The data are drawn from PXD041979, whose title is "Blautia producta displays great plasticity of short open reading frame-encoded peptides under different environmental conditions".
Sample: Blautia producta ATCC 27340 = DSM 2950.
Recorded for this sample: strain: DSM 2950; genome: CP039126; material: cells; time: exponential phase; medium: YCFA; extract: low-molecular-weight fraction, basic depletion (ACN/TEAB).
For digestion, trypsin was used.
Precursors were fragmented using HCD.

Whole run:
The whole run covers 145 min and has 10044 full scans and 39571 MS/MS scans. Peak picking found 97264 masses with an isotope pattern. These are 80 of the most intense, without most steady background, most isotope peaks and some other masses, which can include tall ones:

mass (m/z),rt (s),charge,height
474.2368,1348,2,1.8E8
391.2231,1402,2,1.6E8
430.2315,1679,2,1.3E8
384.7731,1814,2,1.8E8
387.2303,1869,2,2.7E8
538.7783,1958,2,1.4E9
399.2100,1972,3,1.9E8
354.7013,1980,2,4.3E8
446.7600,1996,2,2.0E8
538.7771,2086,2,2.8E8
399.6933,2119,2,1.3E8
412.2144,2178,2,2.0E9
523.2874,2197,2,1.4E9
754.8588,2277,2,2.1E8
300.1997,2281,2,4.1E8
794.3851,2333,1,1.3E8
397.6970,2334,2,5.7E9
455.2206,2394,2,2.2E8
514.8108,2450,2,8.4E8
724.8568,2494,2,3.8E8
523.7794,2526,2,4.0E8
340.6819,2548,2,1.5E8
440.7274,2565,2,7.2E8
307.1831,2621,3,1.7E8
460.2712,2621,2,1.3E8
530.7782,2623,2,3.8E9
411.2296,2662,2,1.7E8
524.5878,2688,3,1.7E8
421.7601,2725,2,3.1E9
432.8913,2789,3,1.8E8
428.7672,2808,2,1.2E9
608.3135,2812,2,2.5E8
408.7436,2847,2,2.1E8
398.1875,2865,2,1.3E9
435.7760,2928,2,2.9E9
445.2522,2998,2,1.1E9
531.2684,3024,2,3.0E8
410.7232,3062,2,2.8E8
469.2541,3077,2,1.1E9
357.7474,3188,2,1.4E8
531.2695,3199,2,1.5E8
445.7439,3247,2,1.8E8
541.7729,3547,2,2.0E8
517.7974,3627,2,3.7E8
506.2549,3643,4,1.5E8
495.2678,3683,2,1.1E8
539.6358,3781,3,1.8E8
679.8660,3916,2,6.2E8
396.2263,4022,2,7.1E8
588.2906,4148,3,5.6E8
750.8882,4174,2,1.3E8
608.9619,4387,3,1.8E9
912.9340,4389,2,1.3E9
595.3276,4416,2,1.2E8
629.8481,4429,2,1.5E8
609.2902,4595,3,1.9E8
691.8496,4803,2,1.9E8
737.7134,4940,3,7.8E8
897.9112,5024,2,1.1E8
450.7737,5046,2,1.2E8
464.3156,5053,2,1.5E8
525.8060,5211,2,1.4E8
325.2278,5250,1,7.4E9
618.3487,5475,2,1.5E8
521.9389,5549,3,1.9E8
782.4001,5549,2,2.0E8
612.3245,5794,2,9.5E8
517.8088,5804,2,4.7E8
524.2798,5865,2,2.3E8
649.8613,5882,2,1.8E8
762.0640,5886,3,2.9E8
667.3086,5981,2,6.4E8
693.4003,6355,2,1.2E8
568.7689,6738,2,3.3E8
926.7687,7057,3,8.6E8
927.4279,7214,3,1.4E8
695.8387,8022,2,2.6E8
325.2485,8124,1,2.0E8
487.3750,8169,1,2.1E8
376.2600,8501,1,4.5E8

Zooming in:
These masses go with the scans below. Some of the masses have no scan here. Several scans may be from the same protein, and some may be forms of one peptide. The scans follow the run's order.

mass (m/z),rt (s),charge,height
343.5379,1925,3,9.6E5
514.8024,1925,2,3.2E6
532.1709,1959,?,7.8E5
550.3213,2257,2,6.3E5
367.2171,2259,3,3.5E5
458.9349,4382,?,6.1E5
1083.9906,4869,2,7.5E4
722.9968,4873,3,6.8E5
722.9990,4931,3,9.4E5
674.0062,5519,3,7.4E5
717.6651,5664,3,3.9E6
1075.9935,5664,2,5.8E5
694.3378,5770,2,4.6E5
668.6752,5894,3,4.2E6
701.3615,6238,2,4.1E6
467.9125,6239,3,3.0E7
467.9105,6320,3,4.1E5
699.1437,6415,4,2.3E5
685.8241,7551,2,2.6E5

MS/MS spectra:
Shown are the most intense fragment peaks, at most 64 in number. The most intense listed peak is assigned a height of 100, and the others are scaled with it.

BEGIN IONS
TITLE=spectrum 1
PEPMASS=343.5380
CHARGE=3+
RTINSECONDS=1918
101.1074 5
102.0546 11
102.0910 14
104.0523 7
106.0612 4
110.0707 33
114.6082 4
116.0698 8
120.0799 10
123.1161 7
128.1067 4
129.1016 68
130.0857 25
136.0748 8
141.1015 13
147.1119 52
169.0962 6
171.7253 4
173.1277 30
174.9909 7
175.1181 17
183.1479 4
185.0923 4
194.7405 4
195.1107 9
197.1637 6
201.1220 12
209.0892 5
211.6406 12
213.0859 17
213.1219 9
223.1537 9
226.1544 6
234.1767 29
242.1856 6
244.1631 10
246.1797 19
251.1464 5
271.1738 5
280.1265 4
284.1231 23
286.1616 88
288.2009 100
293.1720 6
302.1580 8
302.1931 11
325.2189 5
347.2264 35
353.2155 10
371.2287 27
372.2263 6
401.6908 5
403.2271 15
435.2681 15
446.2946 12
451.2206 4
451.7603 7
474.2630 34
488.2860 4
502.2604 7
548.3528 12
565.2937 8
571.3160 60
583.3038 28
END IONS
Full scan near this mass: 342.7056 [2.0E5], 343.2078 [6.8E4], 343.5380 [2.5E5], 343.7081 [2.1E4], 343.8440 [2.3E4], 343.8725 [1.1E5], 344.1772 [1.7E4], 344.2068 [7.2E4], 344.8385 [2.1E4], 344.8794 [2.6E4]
Fragment assignments: 101.1074 -> a1 | 102.0546 -> immonium E | 129.1016 -> y1-H2O | 130.0857 -> y1-NH3 | 147.1119 -> y1 | 242.1856 -> b2 | 246.1797 -> y2 | 347.2264 -> y3 | 353.2155 -> b3-H2O | 371.2287 -> b3 | 446.2946 -> y4 | 565.2937 -> b5-H2O | 583.3038 -> b5
Suggested sequence: KIEPDVTVK [firm, 99%]
Source protein: Cation transporter (GXM18_12580, A0ABX6J847)

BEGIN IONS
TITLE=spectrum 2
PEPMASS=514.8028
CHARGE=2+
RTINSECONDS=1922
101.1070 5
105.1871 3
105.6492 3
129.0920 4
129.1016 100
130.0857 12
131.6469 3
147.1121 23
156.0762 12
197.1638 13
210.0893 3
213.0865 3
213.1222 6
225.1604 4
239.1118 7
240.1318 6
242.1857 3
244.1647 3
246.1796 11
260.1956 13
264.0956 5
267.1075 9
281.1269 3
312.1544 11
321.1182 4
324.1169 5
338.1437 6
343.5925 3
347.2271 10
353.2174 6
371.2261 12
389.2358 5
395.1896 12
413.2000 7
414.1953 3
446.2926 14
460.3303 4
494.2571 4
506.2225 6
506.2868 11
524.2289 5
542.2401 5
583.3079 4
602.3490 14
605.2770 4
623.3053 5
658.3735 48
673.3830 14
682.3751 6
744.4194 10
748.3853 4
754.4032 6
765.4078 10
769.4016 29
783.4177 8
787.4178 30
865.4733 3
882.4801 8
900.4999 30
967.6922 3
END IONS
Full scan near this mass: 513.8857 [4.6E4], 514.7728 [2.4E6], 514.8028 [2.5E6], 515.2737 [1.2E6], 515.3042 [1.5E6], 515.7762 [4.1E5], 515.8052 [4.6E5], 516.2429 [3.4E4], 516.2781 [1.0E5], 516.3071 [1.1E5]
The same neutral mass as scan 1, in a different charge state and at about the same time. The peaks in common include that scan's b2, b3, b5, y1, y2, y3 and y4.
Fragment assignments: 101.1070 -> a1 | 129.1016 -> y1-H2O | 130.0857 -> y1-NH3 | 147.1121 -> y1 | 213.0865 -> internal-PD | 225.1604 -> b2-NH3 | 242.1857 -> b2 | 246.1796 -> y2 | 312.1544 -> internal-PDV | 347.2271 -> y3 | 353.2174 -> b3-H2O | 371.2261 -> b3 | 413.2000 -> internal-PDVT | 446.2926 -> y4 | 506.2868 -> p-NH3 2+ | 583.3079 -> b5 | 658.3735 -> y6 | 682.3751 -> b6 | 765.4078 -> b7-H2O | 769.4016 -> y7-H2O | 783.4177 -> b7 | 787.4178 -> y7 | 865.4733 -> b8-NH3 | 882.4801 -> b8 | 900.4999 -> y8
Suggested sequence: KIEPDVTVK [firm, 99%]
Source protein: Cation transporter (GXM18_12580, A0ABX6J847)

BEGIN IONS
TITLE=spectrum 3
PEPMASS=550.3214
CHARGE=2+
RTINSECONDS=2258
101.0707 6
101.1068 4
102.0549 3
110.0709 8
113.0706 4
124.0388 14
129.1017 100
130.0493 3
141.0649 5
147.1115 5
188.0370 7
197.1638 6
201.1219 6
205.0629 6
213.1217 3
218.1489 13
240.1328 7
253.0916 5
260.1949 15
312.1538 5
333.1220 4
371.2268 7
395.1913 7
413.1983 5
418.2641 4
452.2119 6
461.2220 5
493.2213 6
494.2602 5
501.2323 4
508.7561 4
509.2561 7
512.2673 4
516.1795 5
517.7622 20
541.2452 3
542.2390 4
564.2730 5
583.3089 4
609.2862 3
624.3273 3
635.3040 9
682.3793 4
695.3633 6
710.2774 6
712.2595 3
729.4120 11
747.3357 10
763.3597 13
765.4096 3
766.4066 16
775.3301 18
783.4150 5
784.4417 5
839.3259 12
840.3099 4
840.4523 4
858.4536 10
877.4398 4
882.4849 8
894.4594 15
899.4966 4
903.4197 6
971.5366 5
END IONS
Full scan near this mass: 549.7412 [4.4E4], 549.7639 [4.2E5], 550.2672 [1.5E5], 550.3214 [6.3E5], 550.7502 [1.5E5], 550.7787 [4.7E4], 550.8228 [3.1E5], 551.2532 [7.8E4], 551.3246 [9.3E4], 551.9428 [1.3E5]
Relative to scan 1, the neutral mass is about 71.04 Da heavier. Recurring here: scan 1's b3 and b5. Moved by the same mass: scan 1's y1 to 218.1489 (y2 here), y3 to 418.2641 (y4 here).
Fragment assignments: 101.1068 -> a1 | 102.0549 -> immonium E | 201.1219 -> y2-NH3 | 218.1489 -> y2 | 312.1538 -> internal-PDV | 371.2268 -> b3 | 413.1983 -> internal-PDVT | 418.2641 -> y4 | 512.2673 -> internal-PDVTV | 583.3089 -> b5 | 682.3793 -> b6 | 729.4120 -> y7 | 765.4096 -> b7-H2O | 783.4150 -> b7 | 858.4536 -> y8 | 882.4849 -> b8 | 971.5366 -> y9
Suggested sequence: KIEPDVTVKA [firm, 99%]
Source protein: Cation transporter (GXM18_12580, A0ABX6J847)

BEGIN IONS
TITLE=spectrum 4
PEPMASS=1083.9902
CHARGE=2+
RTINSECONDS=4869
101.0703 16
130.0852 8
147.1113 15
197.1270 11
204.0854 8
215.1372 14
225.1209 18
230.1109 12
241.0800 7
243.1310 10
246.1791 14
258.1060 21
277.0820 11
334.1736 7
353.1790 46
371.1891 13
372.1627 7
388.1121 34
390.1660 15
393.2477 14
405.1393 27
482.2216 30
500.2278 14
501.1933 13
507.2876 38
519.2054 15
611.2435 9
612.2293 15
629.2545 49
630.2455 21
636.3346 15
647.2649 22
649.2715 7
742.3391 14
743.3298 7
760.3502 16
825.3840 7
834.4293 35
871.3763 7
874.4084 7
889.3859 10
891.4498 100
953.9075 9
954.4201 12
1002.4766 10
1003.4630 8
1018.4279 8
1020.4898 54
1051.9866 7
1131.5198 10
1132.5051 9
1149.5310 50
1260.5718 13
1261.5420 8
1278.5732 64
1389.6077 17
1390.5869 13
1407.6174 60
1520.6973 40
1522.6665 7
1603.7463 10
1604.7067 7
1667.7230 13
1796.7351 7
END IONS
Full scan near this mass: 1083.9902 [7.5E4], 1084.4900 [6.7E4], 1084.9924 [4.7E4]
Fragment assignments: 101.0703 -> immonium Q | 130.0852 -> y1-NH3 | 147.1113 -> y1 | 215.1372 -> a2 | 225.1209 -> b2-H2O | 230.1109 -> internal-QE-CO | 243.1310 -> b2 | 246.1791 -> y2 | 258.1060 -> internal-QE | 277.0820 -> internal-EM(ox) | 353.1790 -> b3-H2O | 371.1891 -> b3 | 390.1660 -> internal-EM(ox)L | 393.2477 -> y3 | 405.1393 -> internal-QEM(ox) | 482.2216 -> b4-H2O | 500.2278 -> b4 | 507.2876 -> y4 | 519.2054 -> internal-EM(ox)LE | 629.2545 -> b5-H2O | 636.3346 -> y5 | 647.2649 -> b5 | 742.3391 -> b6-H2O | 760.3502 -> b6 | 834.4293 -> y7 | 871.3763 -> b7-H2O | 889.3859 -> b7 | 891.4498 -> y8 | 953.9075 -> y16-H2O 2+ | 1002.4766 -> y9-H2O | 1003.4630 -> y9-NH3 | 1018.4279 -> b8 | 1020.4898 -> y9 | 1051.9866 -> p-CH4SO 2+ | 1131.5198 -> y10-H2O | 1132.5051 -> y10-NH3 | 1149.5310 -> y10 | 1260.5718 -> y11-H2O | 1261.5420 -> y11-NH3 | 1278.5732 -> y11 | 1389.6077 -> y12-H2O | 1390.5869 -> y12-NH3 | 1407.6174 -> y12 | 1520.6973 -> y13 | 1667.7230 -> y14
Suggested sequence: ELQEM(ox)LEEEEGPTENFVK [firm, 99%]
Source protein: Hemerythrin family protein (GXM18_00010, A0ABX6J1R2)

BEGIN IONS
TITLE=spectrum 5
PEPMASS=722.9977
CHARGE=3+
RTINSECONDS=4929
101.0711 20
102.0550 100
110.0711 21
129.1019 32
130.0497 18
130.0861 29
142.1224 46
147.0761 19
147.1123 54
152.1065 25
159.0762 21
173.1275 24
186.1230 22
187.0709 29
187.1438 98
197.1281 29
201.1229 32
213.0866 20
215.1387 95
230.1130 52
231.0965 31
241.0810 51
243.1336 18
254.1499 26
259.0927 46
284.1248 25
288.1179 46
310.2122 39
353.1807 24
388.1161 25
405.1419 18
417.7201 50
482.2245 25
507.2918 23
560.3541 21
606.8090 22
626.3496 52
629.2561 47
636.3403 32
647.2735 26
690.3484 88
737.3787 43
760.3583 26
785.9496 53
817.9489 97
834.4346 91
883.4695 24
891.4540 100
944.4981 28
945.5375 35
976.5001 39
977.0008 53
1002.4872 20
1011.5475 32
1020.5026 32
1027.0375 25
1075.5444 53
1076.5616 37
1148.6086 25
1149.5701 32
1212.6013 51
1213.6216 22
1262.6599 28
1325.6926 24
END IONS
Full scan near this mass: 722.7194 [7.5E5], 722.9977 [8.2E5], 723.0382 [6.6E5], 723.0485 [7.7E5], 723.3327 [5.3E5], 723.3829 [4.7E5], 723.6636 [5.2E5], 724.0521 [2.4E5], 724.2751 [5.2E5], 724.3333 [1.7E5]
The same neutral mass as scan 4, in a different charge state. Shared peaks include scan 4's b5, b6, y1, y4, y5, y7, y8 and y9.
Fragment assignments: 101.0711 -> immonium Q | 102.0550 -> a1 | 129.1019 -> y1-H2O | 130.0861 -> y1-NH3 | 147.1123 -> y1 | 197.1281 -> y3 2+ | 215.1387 -> a2 | 243.1336 -> b2 | 254.1499 -> y4 2+ | 284.1248 -> internal-EGP | 353.1807 -> b3-H2O | 405.1419 -> internal-QEM(ox) | 417.7201 -> y7 2+ | 482.2245 -> b4-H2O | 507.2918 -> y4 | 629.2561 -> b5-H2O | 636.3403 -> y5 | 647.2735 -> b5 | 737.3787 -> y6 | 760.3583 -> b6 | 834.4346 -> y7 | 891.4540 -> y8 | 1002.4872 -> y9-H2O | 1020.5026 -> y9
Suggested sequence: ELQEM(ox)LEEEEGPTENFVK [firm, 99%]
Source protein: Hemerythrin family protein (GXM18_00010, A0ABX6J1R2)
Probable second peptide in the scan: LTGEMPLVLHGGTGIPADM(ox)IK [z=3] - 690.3484 -> y6 | 1075.5444 -> y11 | 1148.6086 -> b11 | 1212.6013 -> y12 | 1325.6926 -> y13

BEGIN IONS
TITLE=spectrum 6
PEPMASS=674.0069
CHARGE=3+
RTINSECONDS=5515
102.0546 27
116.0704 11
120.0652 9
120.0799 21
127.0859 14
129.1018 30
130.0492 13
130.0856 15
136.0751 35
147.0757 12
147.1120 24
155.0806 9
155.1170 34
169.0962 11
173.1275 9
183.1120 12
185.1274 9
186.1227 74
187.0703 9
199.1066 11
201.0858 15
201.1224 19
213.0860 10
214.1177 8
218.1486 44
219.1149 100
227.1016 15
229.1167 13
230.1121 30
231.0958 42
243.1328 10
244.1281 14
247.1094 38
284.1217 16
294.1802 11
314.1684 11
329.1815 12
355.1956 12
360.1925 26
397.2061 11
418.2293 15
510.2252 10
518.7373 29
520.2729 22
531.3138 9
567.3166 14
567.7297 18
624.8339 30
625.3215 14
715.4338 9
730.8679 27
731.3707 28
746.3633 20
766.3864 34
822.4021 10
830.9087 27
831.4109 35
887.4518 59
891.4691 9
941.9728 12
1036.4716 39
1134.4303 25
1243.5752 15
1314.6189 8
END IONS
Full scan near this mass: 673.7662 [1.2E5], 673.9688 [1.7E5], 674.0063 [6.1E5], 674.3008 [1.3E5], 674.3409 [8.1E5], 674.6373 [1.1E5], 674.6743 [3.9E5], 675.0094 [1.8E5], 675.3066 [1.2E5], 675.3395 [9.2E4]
Fragment assignments: 102.0546 -> immonium E | 120.0799 -> immonium F | 129.1018 -> y1-H2O | 130.0856 -> y1-NH3 | 147.1120 -> y1 | 183.1120 -> b2-CH4SO | 201.1224 -> y2-NH3 | 218.1486 -> y2 | 219.1149 -> a2 | 247.1094 -> b2 | 284.1217 -> internal-APD | 314.1684 -> internal-LEA | 329.1815 -> y3-H2O | 360.1925 -> b3 | 418.2293 -> y4 | 531.3138 -> y5 | 567.3166 -> y10 2+ | 624.8339 -> y11 2+ | 715.4338 -> y7 | 730.8679 -> y13 2+ | 731.3707 -> y13 2+ iso1 | 766.3864 -> y14 2+ | 822.4021 -> y15-NH3 2+ | 830.9087 -> y15 2+ | 831.4109 -> y15 2+ iso1 | 887.4518 -> y16 2+
Suggested sequence: M(ox)VLEAPDDRFDAILAEAK [firm, 99%]
Source protein: Cation transporter (GXM18_12580, A0ABX6J847)

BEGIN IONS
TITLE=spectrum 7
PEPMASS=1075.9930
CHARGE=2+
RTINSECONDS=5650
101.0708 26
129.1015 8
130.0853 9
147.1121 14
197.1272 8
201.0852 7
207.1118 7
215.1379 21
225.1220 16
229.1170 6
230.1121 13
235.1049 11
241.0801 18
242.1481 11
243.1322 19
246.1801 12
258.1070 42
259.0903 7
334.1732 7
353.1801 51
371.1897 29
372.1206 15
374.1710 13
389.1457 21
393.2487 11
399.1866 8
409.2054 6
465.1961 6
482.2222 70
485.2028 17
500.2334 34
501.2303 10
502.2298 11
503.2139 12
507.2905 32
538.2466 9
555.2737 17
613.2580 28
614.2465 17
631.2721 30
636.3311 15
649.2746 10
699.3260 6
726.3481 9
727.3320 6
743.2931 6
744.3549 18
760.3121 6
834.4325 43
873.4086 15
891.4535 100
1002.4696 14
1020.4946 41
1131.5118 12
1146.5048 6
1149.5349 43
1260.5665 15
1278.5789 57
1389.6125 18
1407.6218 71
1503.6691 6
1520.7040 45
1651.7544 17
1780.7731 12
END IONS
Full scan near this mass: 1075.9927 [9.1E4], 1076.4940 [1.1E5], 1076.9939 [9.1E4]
Against scan 4, this peptide measures about 15.99 Da lighter. Shared peaks include that scan's y5, y7, y8, y9, y10, y11, y12 and y13. Moved by the same mass: scan 4's b5 to 631.2721, b6 to 744.3549, y14 to 1651.7544.
Fragment assignments: 101.0708 -> immonium Q | 129.1015 -> y1-H2O | 130.0853 -> y1-NH3 | 147.1121 -> y1 | 215.1379 -> a2 | 225.1220 -> b2-H2O | 230.1121 -> internal-QE-CO | 241.0801 -> internal-EE-H2O | 242.1481 -> internal-LQ | 243.1322 -> b2 | 246.1801 -> y2 | 258.1070 -> internal-QE | 259.0903 -> internal-EE | 353.1801 -> b3-H2O | 371.1897 -> b3 | 374.1710 -> internal-EML | 389.1457 -> internal-QEM | 393.2487 -> y3 | 482.2222 -> b4-H2O | 500.2334 -> b4 | 502.2298 -> internal-LQEM | 503.2139 -> internal-EMLE | 507.2905 -> y4 | 613.2580 -> b5-H2O | 614.2465 -> b5-NH3 | 631.2721 -> b5 | 636.3311 -> y5 | 726.3481 -> b6-H2O | 727.3320 -> b6-NH3 | 744.3549 -> b6 | 834.4325 -> y7 | 891.4535 -> y8 | 1020.4946 -> y9 | 1149.5349 -> y10 | 1260.5665 -> y11-H2O | 1278.5789 -> y11 | 1389.6125 -> y12-H2O | 1407.6218 -> y12 | 1503.6691 -> y13-NH3 | 1520.7040 -> y13 | 1651.7544 -> y14 | 1780.7731 -> y15
Suggested sequence: ELQEMLEEEEGPTENFVK [firm, 99%]
Source protein: Hemerythrin family protein (GXM18_00010, A0ABX6J1R2)

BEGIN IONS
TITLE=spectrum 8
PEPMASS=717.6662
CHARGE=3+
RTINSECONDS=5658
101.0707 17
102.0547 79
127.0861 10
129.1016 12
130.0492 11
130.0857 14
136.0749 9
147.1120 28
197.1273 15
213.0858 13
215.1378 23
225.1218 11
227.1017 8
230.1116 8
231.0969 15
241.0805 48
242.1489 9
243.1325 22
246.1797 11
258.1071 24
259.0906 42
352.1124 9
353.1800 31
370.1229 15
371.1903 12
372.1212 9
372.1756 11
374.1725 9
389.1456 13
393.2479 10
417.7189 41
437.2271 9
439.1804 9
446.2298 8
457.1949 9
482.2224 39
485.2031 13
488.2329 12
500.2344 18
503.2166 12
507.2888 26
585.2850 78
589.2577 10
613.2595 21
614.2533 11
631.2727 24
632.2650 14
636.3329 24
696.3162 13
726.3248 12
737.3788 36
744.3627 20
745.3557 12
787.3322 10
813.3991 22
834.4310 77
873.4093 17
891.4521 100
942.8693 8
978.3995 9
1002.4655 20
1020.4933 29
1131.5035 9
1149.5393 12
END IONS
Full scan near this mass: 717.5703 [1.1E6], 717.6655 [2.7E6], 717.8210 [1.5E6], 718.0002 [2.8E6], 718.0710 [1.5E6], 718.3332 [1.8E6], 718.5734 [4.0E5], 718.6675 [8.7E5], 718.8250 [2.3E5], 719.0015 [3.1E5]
The same neutral mass as scan 7, in a different charge state and at about the same time. Recurring here: that scan's y2, y3, y4, y5, y7, y8, y9 and y10.
Fragment assignments: 101.0707 -> immonium Q | 102.0547 -> a1 | 129.1016 -> y1-H2O | 130.0857 -> y1-NH3 | 147.1120 -> y1 | 197.1273 -> y3 2+ | 213.0858 -> internal-TE-H2O | 215.1378 -> a2 | 225.1218 -> b2-H2O | 230.1116 -> internal-QE-CO | 231.0969 -> internal-TE | 241.0805 -> internal-EE-H2O | 242.1489 -> internal-LQ | 243.1325 -> b2 | 246.1797 -> y2 | 258.1071 -> internal-QE | 259.0906 -> internal-EE | 353.1800 -> b3-H2O | 371.1903 -> b3 | 372.1756 -> internal-LEE | 374.1725 -> internal-EML | 389.1456 -> internal-QEM | 393.2479 -> y3 | 417.7189 -> y7 2+ | 437.2271 -> y8-H2O 2+ | 446.2298 -> y8 2+ | 482.2224 -> b4-H2O | 500.2344 -> b4 | 503.2166 -> internal-EMLE | 507.2888 -> y4 | 589.2577 -> internal-PTENF | 613.2595 -> b5-H2O | 631.2727 -> b5 | 636.3329 -> y5 | 737.3788 -> y6 | 744.3627 -> b6 | 834.4310 -> y7 | 891.4521 -> y8 | 1002.4655 -> y17-H2O 2+ | 1020.4933 -> y9 | 1149.5393 -> y10
Suggested sequence: ELQEMLEEEEGPTENFVK [firm, 99%]
Source protein: Hemerythrin family protein (GXM18_00010, A0ABX6J1R2)

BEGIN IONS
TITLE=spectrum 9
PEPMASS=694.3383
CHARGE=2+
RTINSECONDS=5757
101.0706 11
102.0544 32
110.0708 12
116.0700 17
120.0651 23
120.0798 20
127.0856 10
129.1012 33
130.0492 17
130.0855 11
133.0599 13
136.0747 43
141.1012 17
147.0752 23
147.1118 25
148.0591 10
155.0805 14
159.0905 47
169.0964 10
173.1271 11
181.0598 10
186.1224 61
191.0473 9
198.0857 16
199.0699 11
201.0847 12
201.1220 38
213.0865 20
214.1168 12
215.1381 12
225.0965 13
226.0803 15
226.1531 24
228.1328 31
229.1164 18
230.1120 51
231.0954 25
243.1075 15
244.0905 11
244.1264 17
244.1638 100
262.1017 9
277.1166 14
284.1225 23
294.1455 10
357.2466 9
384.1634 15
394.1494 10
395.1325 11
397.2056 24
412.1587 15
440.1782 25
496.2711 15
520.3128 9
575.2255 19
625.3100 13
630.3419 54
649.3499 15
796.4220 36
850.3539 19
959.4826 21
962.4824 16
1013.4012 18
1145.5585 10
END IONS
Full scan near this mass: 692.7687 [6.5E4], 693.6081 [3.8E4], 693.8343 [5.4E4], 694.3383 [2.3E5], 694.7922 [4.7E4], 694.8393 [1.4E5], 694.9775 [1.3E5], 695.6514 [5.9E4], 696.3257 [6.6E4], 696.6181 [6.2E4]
Fragment assignments: 101.0706 -> a1 | 102.0544 -> immonium E | 120.0798 -> immonium F | 129.1012 -> y1-H2O | 130.0855 -> y1-NH3 | 136.0747 -> immonium Y | 147.1118 -> y1 | 159.0905 -> immonium W | 225.0965 -> b2-H2O | 226.0803 -> b2-NH3 | 226.1531 -> y2-H2O | 243.1075 -> b2 | 244.1638 -> y2 | 357.2466 -> y3 | 412.1587 -> b3-NH3 | 440.1782 -> internal-YFE | 520.3128 -> y4 | 575.2255 -> b4-NH3 | 649.3499 -> y5 | 796.4220 -> y6 | 850.3539 -> b6-H2O | 959.4826 -> y7 | 1013.4012 -> b7-H2O | 1145.5585 -> y8
Suggested sequence: QNWYFEYLPK [firm, 99%]
Source protein: Uncharacterized protein (GXM18_24020, A0ABX6JDL3)

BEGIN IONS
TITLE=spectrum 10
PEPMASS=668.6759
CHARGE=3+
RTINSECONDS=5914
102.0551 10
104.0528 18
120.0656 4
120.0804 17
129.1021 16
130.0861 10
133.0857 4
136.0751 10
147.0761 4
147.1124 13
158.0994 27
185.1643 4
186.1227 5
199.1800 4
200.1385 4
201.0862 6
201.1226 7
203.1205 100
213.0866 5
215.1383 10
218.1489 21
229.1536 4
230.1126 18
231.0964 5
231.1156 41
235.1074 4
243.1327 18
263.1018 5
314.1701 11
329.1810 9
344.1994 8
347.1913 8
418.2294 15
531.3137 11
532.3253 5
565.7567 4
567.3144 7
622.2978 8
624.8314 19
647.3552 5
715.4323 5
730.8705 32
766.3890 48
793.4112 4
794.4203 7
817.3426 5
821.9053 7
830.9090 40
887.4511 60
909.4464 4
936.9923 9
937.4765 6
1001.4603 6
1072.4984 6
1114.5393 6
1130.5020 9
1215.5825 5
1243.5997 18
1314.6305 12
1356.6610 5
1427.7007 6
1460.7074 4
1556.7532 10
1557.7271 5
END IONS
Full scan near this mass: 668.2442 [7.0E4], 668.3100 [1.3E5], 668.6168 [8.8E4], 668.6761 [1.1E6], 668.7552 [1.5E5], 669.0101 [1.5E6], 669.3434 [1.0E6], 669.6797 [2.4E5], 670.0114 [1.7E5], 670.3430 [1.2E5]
Compared with scan 6, this peptide measures about 15.99 Da lighter. Shared peaks include that scan's y5, y7, y10 2+, y11 2+, y13 2+, y14 2+, y15 2+ and y16 2+. Moved by the same mass: scan 6's b2 to 231.1156, b3 to 344.1994.
Fragment assignments: 102.0551 -> immonium E | 104.0528 -> immonium M | 120.0804 -> immonium F | 129.1021 -> y1-H2O | 130.0861 -> y1-NH3 | 147.1124 -> y1 | 200.1385 -> y2-H2O | 201.0862 -> internal-EA | 201.1226 -> y2-NH3 | 203.1205 -> a2 | 213.0866 -> internal-PD | 215.1383 -> internal-LE-CO | 218.1489 -> y2 | 231.1156 -> b2 | 235.1074 -> internal-FD-CO | 243.1327 -> internal-LE | 263.1018 -> internal-FD | 314.1701 -> internal-LEA | 329.1810 -> y3-H2O | 344.1994 -> b3 | 347.1913 -> y3 | 418.2294 -> y4 | 531.3137 -> y5 | 567.3144 -> y10 2+ | 624.8314 -> y11 2+ | 715.4323 -> y7 | 730.8705 -> y13 2+ | 766.3890 -> y14 2+ | 821.9053 -> y15-H2O 2+ | 830.9090 -> y15 2+ | 887.4511 -> y16 2+ | 936.9923 -> y17 2+
Suggested sequence: MVLEAPDDRFDAILAEAK [firm, 99%]
Source protein: Cation transporter (GXM18_12580, A0ABX6J847)

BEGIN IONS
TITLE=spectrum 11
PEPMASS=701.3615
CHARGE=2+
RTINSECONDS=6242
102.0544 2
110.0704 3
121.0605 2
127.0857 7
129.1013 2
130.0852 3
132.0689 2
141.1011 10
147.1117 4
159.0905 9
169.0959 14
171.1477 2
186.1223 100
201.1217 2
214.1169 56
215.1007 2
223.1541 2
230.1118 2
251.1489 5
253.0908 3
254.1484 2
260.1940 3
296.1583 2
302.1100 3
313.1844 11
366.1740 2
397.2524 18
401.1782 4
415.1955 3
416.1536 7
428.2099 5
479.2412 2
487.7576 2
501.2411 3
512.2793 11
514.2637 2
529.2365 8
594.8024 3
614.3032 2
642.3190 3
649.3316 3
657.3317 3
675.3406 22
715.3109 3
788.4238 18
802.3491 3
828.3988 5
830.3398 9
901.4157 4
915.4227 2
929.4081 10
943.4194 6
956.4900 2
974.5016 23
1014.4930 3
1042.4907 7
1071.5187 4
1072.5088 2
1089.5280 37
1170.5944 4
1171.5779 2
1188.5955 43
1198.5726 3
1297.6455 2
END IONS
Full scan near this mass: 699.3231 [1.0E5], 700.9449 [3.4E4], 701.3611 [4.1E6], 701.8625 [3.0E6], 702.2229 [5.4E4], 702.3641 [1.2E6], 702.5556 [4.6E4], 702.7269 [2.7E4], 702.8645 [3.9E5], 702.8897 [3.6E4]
Fragment assignments: 110.0704 -> immonium H | 129.1013 -> y1-H2O | 130.0852 -> y1-NH3 | 147.1117 -> y1 | 159.0905 -> immonium W | 186.1223 -> a2 | 214.1169 -> b2 | 215.1007 -> internal-VD | 223.1541 -> internal-HI-CO | 251.1489 -> internal-HI | 253.0908 -> internal-DH | 260.1940 -> y2 | 296.1583 -> b3-NH3 | 302.1100 -> internal-DW | 313.1844 -> b3 | 366.1740 -> internal-DHI | 397.2524 -> y3 | 401.1782 -> internal-VDW | 415.1955 -> internal-DWL | 416.1536 -> internal-YDH | 428.2099 -> b4 | 479.2412 -> y7-NH3 2+ | 487.7576 -> y7 2+ | 512.2793 -> y4 | 514.2637 -> internal-VDWL | 529.2365 -> internal-LYDH | 594.8024 -> y9 2+ | 657.3317 -> y5-H2O | 675.3406 -> y5 | 788.4238 -> y6 | 956.4900 -> y7-H2O | 974.5016 -> y7 | 1071.5187 -> y8-H2O | 1072.5088 -> y8-NH3 | 1089.5280 -> y8 | 1170.5944 -> y9-H2O | 1171.5779 -> y9-NH3 | 1188.5955 -> y9
Suggested sequence: NVVDWLYDHIK [firm, 99%]
Source protein: Hemerythrin family protein (GXM18_00010, A0ABX6J1R2)

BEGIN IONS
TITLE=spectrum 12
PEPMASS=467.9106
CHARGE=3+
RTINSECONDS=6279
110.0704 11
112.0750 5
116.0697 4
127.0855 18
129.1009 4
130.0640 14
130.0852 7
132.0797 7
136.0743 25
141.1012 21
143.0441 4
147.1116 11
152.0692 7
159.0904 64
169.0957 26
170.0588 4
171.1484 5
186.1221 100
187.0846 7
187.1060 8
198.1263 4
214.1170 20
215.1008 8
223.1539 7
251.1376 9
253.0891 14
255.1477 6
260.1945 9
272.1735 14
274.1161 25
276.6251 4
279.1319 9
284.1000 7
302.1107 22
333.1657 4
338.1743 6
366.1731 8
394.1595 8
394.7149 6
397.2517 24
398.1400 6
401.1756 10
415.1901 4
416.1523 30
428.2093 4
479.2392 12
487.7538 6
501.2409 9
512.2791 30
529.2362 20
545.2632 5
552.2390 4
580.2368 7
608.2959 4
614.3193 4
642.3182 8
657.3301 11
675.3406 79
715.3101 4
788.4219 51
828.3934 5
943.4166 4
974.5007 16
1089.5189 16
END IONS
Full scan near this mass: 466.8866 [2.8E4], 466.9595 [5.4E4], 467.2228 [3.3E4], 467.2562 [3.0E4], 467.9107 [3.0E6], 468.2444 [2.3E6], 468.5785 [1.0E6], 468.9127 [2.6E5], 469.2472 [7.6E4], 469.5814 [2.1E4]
Same neutral mass as scan 11, in a different charge state. Shared peaks include that scan's y2, y3, y4, y5, y6, y7, y7 2+ and y8.
Fragment assignments: 110.0704 -> immonium H | 129.1009 -> y1-H2O | 130.0852 -> y1-NH3 | 136.0743 -> immonium Y | 147.1116 -> y1 | 159.0904 -> immonium W | 186.1221 -> a2 | 187.1060 -> internal-VD-CO | 214.1170 -> b2 | 215.1008 -> internal-VD | 253.0891 -> internal-DH | 260.1945 -> y2 | 274.1161 -> internal-DW-CO | 302.1107 -> internal-DW | 338.1743 -> y5 2+ | 366.1731 -> internal-DHI | 394.7149 -> y6 2+ | 397.2517 -> y3 | 401.1756 -> internal-VDW | 416.1523 -> internal-YDH | 428.2093 -> b4 | 479.2392 -> y7-NH3 2+ | 487.7538 -> y7 2+ | 512.2791 -> y4 | 529.2362 -> internal-LYDH | 545.2632 -> y8 2+ | 657.3301 -> y5-H2O | 675.3406 -> y5 | 788.4219 -> y6 | 974.5007 -> y7 | 1089.5189 -> y8
Suggested sequence: NVVDWLYDHIK [firm, 99%]
Source protein: Hemerythrin family protein (GXM18_00010, A0ABX6J1R2)

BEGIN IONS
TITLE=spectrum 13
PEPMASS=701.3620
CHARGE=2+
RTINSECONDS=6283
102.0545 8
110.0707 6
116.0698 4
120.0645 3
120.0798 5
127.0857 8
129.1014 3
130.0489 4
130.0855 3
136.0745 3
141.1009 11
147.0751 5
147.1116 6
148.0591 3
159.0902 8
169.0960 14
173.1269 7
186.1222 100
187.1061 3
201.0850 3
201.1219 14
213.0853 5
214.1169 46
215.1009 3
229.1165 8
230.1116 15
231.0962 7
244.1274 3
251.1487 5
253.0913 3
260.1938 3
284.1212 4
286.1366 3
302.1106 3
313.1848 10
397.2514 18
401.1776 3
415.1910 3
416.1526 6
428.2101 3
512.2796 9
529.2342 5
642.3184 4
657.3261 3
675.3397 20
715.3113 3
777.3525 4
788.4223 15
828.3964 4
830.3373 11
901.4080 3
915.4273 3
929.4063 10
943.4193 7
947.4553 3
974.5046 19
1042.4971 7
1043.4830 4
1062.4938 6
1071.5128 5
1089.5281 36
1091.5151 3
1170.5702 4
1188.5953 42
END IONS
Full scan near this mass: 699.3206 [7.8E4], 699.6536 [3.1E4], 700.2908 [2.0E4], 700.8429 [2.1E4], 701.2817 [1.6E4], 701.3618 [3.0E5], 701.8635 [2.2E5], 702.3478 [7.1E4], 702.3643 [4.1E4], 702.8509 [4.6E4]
Same neutral mass as scan 12, in a different charge state and at about the same time. The peaks in common include scan 12's y1, y2, y3, y4, y5, y6, y7 and y8.
Fragment assignments: 110.0707 -> immonium H | 129.1014 -> y1-H2O | 130.0855 -> y1-NH3 | 136.0745 -> immonium Y | 147.1116 -> y1 | 159.0902 -> immonium W | 186.1222 -> a2 | 187.1061 -> internal-VD-CO | 214.1169 -> b2 | 215.1009 -> internal-VD | 251.1487 -> internal-HI | 253.0913 -> internal-DH | 260.1938 -> y2 | 302.1106 -> internal-DW | 313.1848 -> b3 | 397.2514 -> y3 | 401.1776 -> internal-VDW | 415.1910 -> internal-DWL | 416.1526 -> internal-YDH | 428.2101 -> b4 | 512.2796 -> y4 | 529.2342 -> internal-LYDH | 657.3261 -> y5-H2O | 675.3397 -> y5 | 788.4223 -> y6 | 974.5046 -> y7 | 1071.5128 -> y8-H2O | 1089.5281 -> y8 | 1188.5953 -> y9
Suggested sequence: NVVDWLYDHIK [firm, 99%]
Source protein: Hemerythrin family protein (GXM18_00010, A0ABX6J1R2)

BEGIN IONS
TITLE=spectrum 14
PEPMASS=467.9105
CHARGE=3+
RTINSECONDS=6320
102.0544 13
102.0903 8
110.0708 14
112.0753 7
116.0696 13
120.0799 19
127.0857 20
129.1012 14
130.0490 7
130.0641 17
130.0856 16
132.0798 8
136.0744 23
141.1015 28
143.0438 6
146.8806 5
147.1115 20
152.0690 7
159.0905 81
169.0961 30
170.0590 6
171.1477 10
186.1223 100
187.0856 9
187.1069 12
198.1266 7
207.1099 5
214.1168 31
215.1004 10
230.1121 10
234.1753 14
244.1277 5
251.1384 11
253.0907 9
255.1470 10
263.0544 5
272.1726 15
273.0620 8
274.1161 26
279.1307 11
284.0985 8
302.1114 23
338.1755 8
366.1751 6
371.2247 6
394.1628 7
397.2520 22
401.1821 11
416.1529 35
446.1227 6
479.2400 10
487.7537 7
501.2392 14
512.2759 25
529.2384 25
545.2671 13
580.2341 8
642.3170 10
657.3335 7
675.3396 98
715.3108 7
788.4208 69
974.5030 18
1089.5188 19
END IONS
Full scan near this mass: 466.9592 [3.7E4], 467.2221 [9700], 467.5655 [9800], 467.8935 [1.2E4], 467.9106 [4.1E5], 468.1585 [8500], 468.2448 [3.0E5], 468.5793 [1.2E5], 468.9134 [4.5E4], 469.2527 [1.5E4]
Same neutral mass as scan 13, in a different charge state. The peaks in common include scan 13's b2, y1, y3, y4, y5, y6, y7 and y8.
Fragment assignments: 110.0708 -> immonium H | 129.1012 -> y1-H2O | 130.0856 -> y1-NH3 | 136.0744 -> immonium Y | 147.1115 -> y1 | 159.0905 -> immonium W | 186.1223 -> a2 | 187.1069 -> internal-VD-CO | 214.1168 -> b2 | 215.1004 -> internal-VD | 253.0907 -> internal-DH | 274.1161 -> internal-DW-CO | 302.1114 -> internal-DW | 338.1755 -> y5 2+ | 366.1751 -> internal-DHI | 397.2520 -> y3 | 416.1529 -> internal-YDH | 479.2400 -> y7-NH3 2+ | 487.7537 -> y7 2+ | 512.2759 -> y4 | 529.2384 -> internal-LYDH | 545.2671 -> y8 2+ | 657.3335 -> y5-H2O | 675.3396 -> y5 | 788.4208 -> y6 | 974.5030 -> y7 | 1089.5188 -> y8
Suggested sequence: NVVDWLYDHIK [firm, 99%]
Source protein: Hemerythrin family protein (GXM18_00010, A0ABX6J1R2)

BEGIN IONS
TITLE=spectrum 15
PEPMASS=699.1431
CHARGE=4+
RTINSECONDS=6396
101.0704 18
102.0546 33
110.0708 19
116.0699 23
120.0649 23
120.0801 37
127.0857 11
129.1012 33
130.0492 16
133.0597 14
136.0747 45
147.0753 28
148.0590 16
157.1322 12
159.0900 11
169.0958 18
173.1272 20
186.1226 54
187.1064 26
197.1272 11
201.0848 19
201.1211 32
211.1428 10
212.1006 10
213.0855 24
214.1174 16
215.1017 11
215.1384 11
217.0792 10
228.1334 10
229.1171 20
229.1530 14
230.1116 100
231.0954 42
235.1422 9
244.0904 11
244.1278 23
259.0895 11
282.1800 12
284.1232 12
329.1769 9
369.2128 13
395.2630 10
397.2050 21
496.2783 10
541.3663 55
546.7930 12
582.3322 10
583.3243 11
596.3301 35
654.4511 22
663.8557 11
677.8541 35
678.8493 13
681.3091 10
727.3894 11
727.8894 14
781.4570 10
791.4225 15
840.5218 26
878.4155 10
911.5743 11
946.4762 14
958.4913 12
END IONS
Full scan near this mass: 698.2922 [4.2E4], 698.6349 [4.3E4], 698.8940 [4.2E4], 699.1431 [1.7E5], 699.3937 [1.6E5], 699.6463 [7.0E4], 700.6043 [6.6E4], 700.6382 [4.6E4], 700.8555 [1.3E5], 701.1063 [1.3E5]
Fragment assignments: 101.0704 -> immonium Q | 102.0546 -> immonium E | 110.0708 -> immonium H | 129.1012 -> y1-H2O | 136.0747 -> immonium Y | 159.0900 -> immonium W | 211.1428 -> b4-NH3 2+ | 282.1800 -> internal-IPA | 395.2630 -> internal-IPAI | 541.3663 -> y5 | 546.7930 -> b9 2+ | 596.3301 -> b10 2+ | 654.4511 -> y6 | 677.8541 -> b11 2+ | 727.3894 -> b12 2+ | 727.8894 -> b12 2+ iso1 | 791.4225 -> b13 2+ | 840.5218 -> y7 | 911.5743 -> y8
Suggested sequence: KIPVHPEQYVYVQVSNAWIPAILK picked at isotope +1 [good, 85%]; alternatively another sequence or form [speculative, 15%]
Source protein: Uncharacterized protein (GXM18_24020, A0ABX6JDL3)

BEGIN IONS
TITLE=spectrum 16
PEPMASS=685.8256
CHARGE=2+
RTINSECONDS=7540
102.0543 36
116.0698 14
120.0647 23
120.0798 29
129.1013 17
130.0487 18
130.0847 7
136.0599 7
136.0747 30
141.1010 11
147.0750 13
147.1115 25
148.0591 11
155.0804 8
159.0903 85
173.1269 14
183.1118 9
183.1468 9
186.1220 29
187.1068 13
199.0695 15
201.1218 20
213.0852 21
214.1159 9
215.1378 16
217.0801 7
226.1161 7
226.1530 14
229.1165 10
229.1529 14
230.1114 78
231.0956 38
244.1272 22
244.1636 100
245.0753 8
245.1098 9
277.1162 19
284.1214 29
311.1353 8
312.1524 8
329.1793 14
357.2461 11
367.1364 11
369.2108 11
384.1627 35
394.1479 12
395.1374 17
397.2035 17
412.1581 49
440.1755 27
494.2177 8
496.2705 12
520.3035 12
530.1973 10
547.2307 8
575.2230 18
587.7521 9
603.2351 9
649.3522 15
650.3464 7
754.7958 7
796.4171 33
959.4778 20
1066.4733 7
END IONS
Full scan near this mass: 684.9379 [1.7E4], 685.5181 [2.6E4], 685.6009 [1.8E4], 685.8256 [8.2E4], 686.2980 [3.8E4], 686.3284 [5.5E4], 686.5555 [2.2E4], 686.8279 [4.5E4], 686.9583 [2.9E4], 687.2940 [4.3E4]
Against scan 9, the neutral mass is about 17.03 Da lighter. The peaks in common include scan 9's y1, y2, y3, y4, y5, y6 and y7.
Fragment assignments: 102.0543 -> immonium E | 120.0798 -> immonium F | 129.1013 -> y1-H2O | 130.0847 -> y1-NH3 | 136.0747 -> immonium Y | 147.1115 -> y1 | 159.0903 -> immonium W | 226.1530 -> y2-H2O | 244.1636 -> y2 | 277.1162 -> internal-FE | 311.1353 -> internal-YF | 357.2461 -> y3 | 384.1627 -> a3 | 394.1479 -> b3-H2O | 412.1581 -> b3 | 440.1755 -> internal-YFE | 520.3035 -> y4 | 575.2230 -> b4 | 649.3522 -> y5 | 796.4171 -> y6 | 959.4778 -> y7
Suggested sequence: (pyro)-QNWYFEYLPK [firm, 99%]
Source protein: Uncharacterized protein (GXM18_24020, A0ABX6JDL3)

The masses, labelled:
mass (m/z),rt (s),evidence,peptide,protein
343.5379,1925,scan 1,KIEPDVTVK,Cation transporter (A0ABX6J847)
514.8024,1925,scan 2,KIEPDVTVK,Cation transporter (A0ABX6J847)
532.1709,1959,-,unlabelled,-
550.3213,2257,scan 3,KIEPDVTVKA,Cation transporter (A0ABX6J847)
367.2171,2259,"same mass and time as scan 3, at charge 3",KIEPDVTVKA,Cation transporter (A0ABX6J847)
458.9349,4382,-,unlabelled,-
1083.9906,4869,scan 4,ELQEM(ox)LEEEEGPTENFVK,Hemerythrin family protein (A0ABX6J1R2)
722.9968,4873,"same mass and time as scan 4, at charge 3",ELQEM(ox)LEEEEGPTENFVK,Hemerythrin family protein (A0ABX6J1R2)
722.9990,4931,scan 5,ELQEM(ox)LEEEEGPTENFVK,Hemerythrin family protein (A0ABX6J1R2)
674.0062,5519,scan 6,M(ox)VLEAPDDRFDAILAEAK,Cation transporter (A0ABX6J847)
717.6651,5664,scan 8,ELQEMLEEEEGPTENFVK,Hemerythrin family protein (A0ABX6J1R2)
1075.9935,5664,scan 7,ELQEMLEEEEGPTENFVK,Hemerythrin family protein (A0ABX6J1R2)
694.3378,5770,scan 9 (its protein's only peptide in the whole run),QNWYFEYLPK,Uncharacterized protein (A0ABX6JDL3) (rests on one peptide)
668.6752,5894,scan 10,MVLEAPDDRFDAILAEAK,Cation transporter (A0ABX6J847)
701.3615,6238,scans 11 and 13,NVVDWLYDHIK,Hemerythrin family protein (A0ABX6J1R2)
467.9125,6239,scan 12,NVVDWLYDHIK,Hemerythrin family protein (A0ABX6J1R2)
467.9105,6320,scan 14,NVVDWLYDHIK,Hemerythrin family protein (A0ABX6J1R2)
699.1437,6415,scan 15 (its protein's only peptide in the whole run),KIPVHPEQYVYVQVSNAWIPAILK picked at isotope +1,Uncharacterized protein (A0ABX6JDL3) (rests on one peptide)
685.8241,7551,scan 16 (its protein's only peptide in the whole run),(pyro)-QNWYFEYLPK,Uncharacterized protein (A0ABX6JDL3) (rests on one peptide)

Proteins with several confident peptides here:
- Scans 1, 2, 3, 6 and 10: 3 peptides of Cation transporter (GXM18_12580, A0ABX6J847). These scans cover residues 41-58 and 63-72 of its 72 residues.
- Scans 4, 5, 7, 8, 11, 12, 13 and 14: 2 peptides of Hemerythrin family protein (GXM18_00010, A0ABX6J1R2). These scans cover residues 89-106 and 111-121 of its 140 residues.
- Scans 9, 15 and 16: 2 peptides of Uncharacterized protein (GXM18_24020, A0ABX6JDL3). These scans cover residues 22-45 and 51-60 of its 71 residues.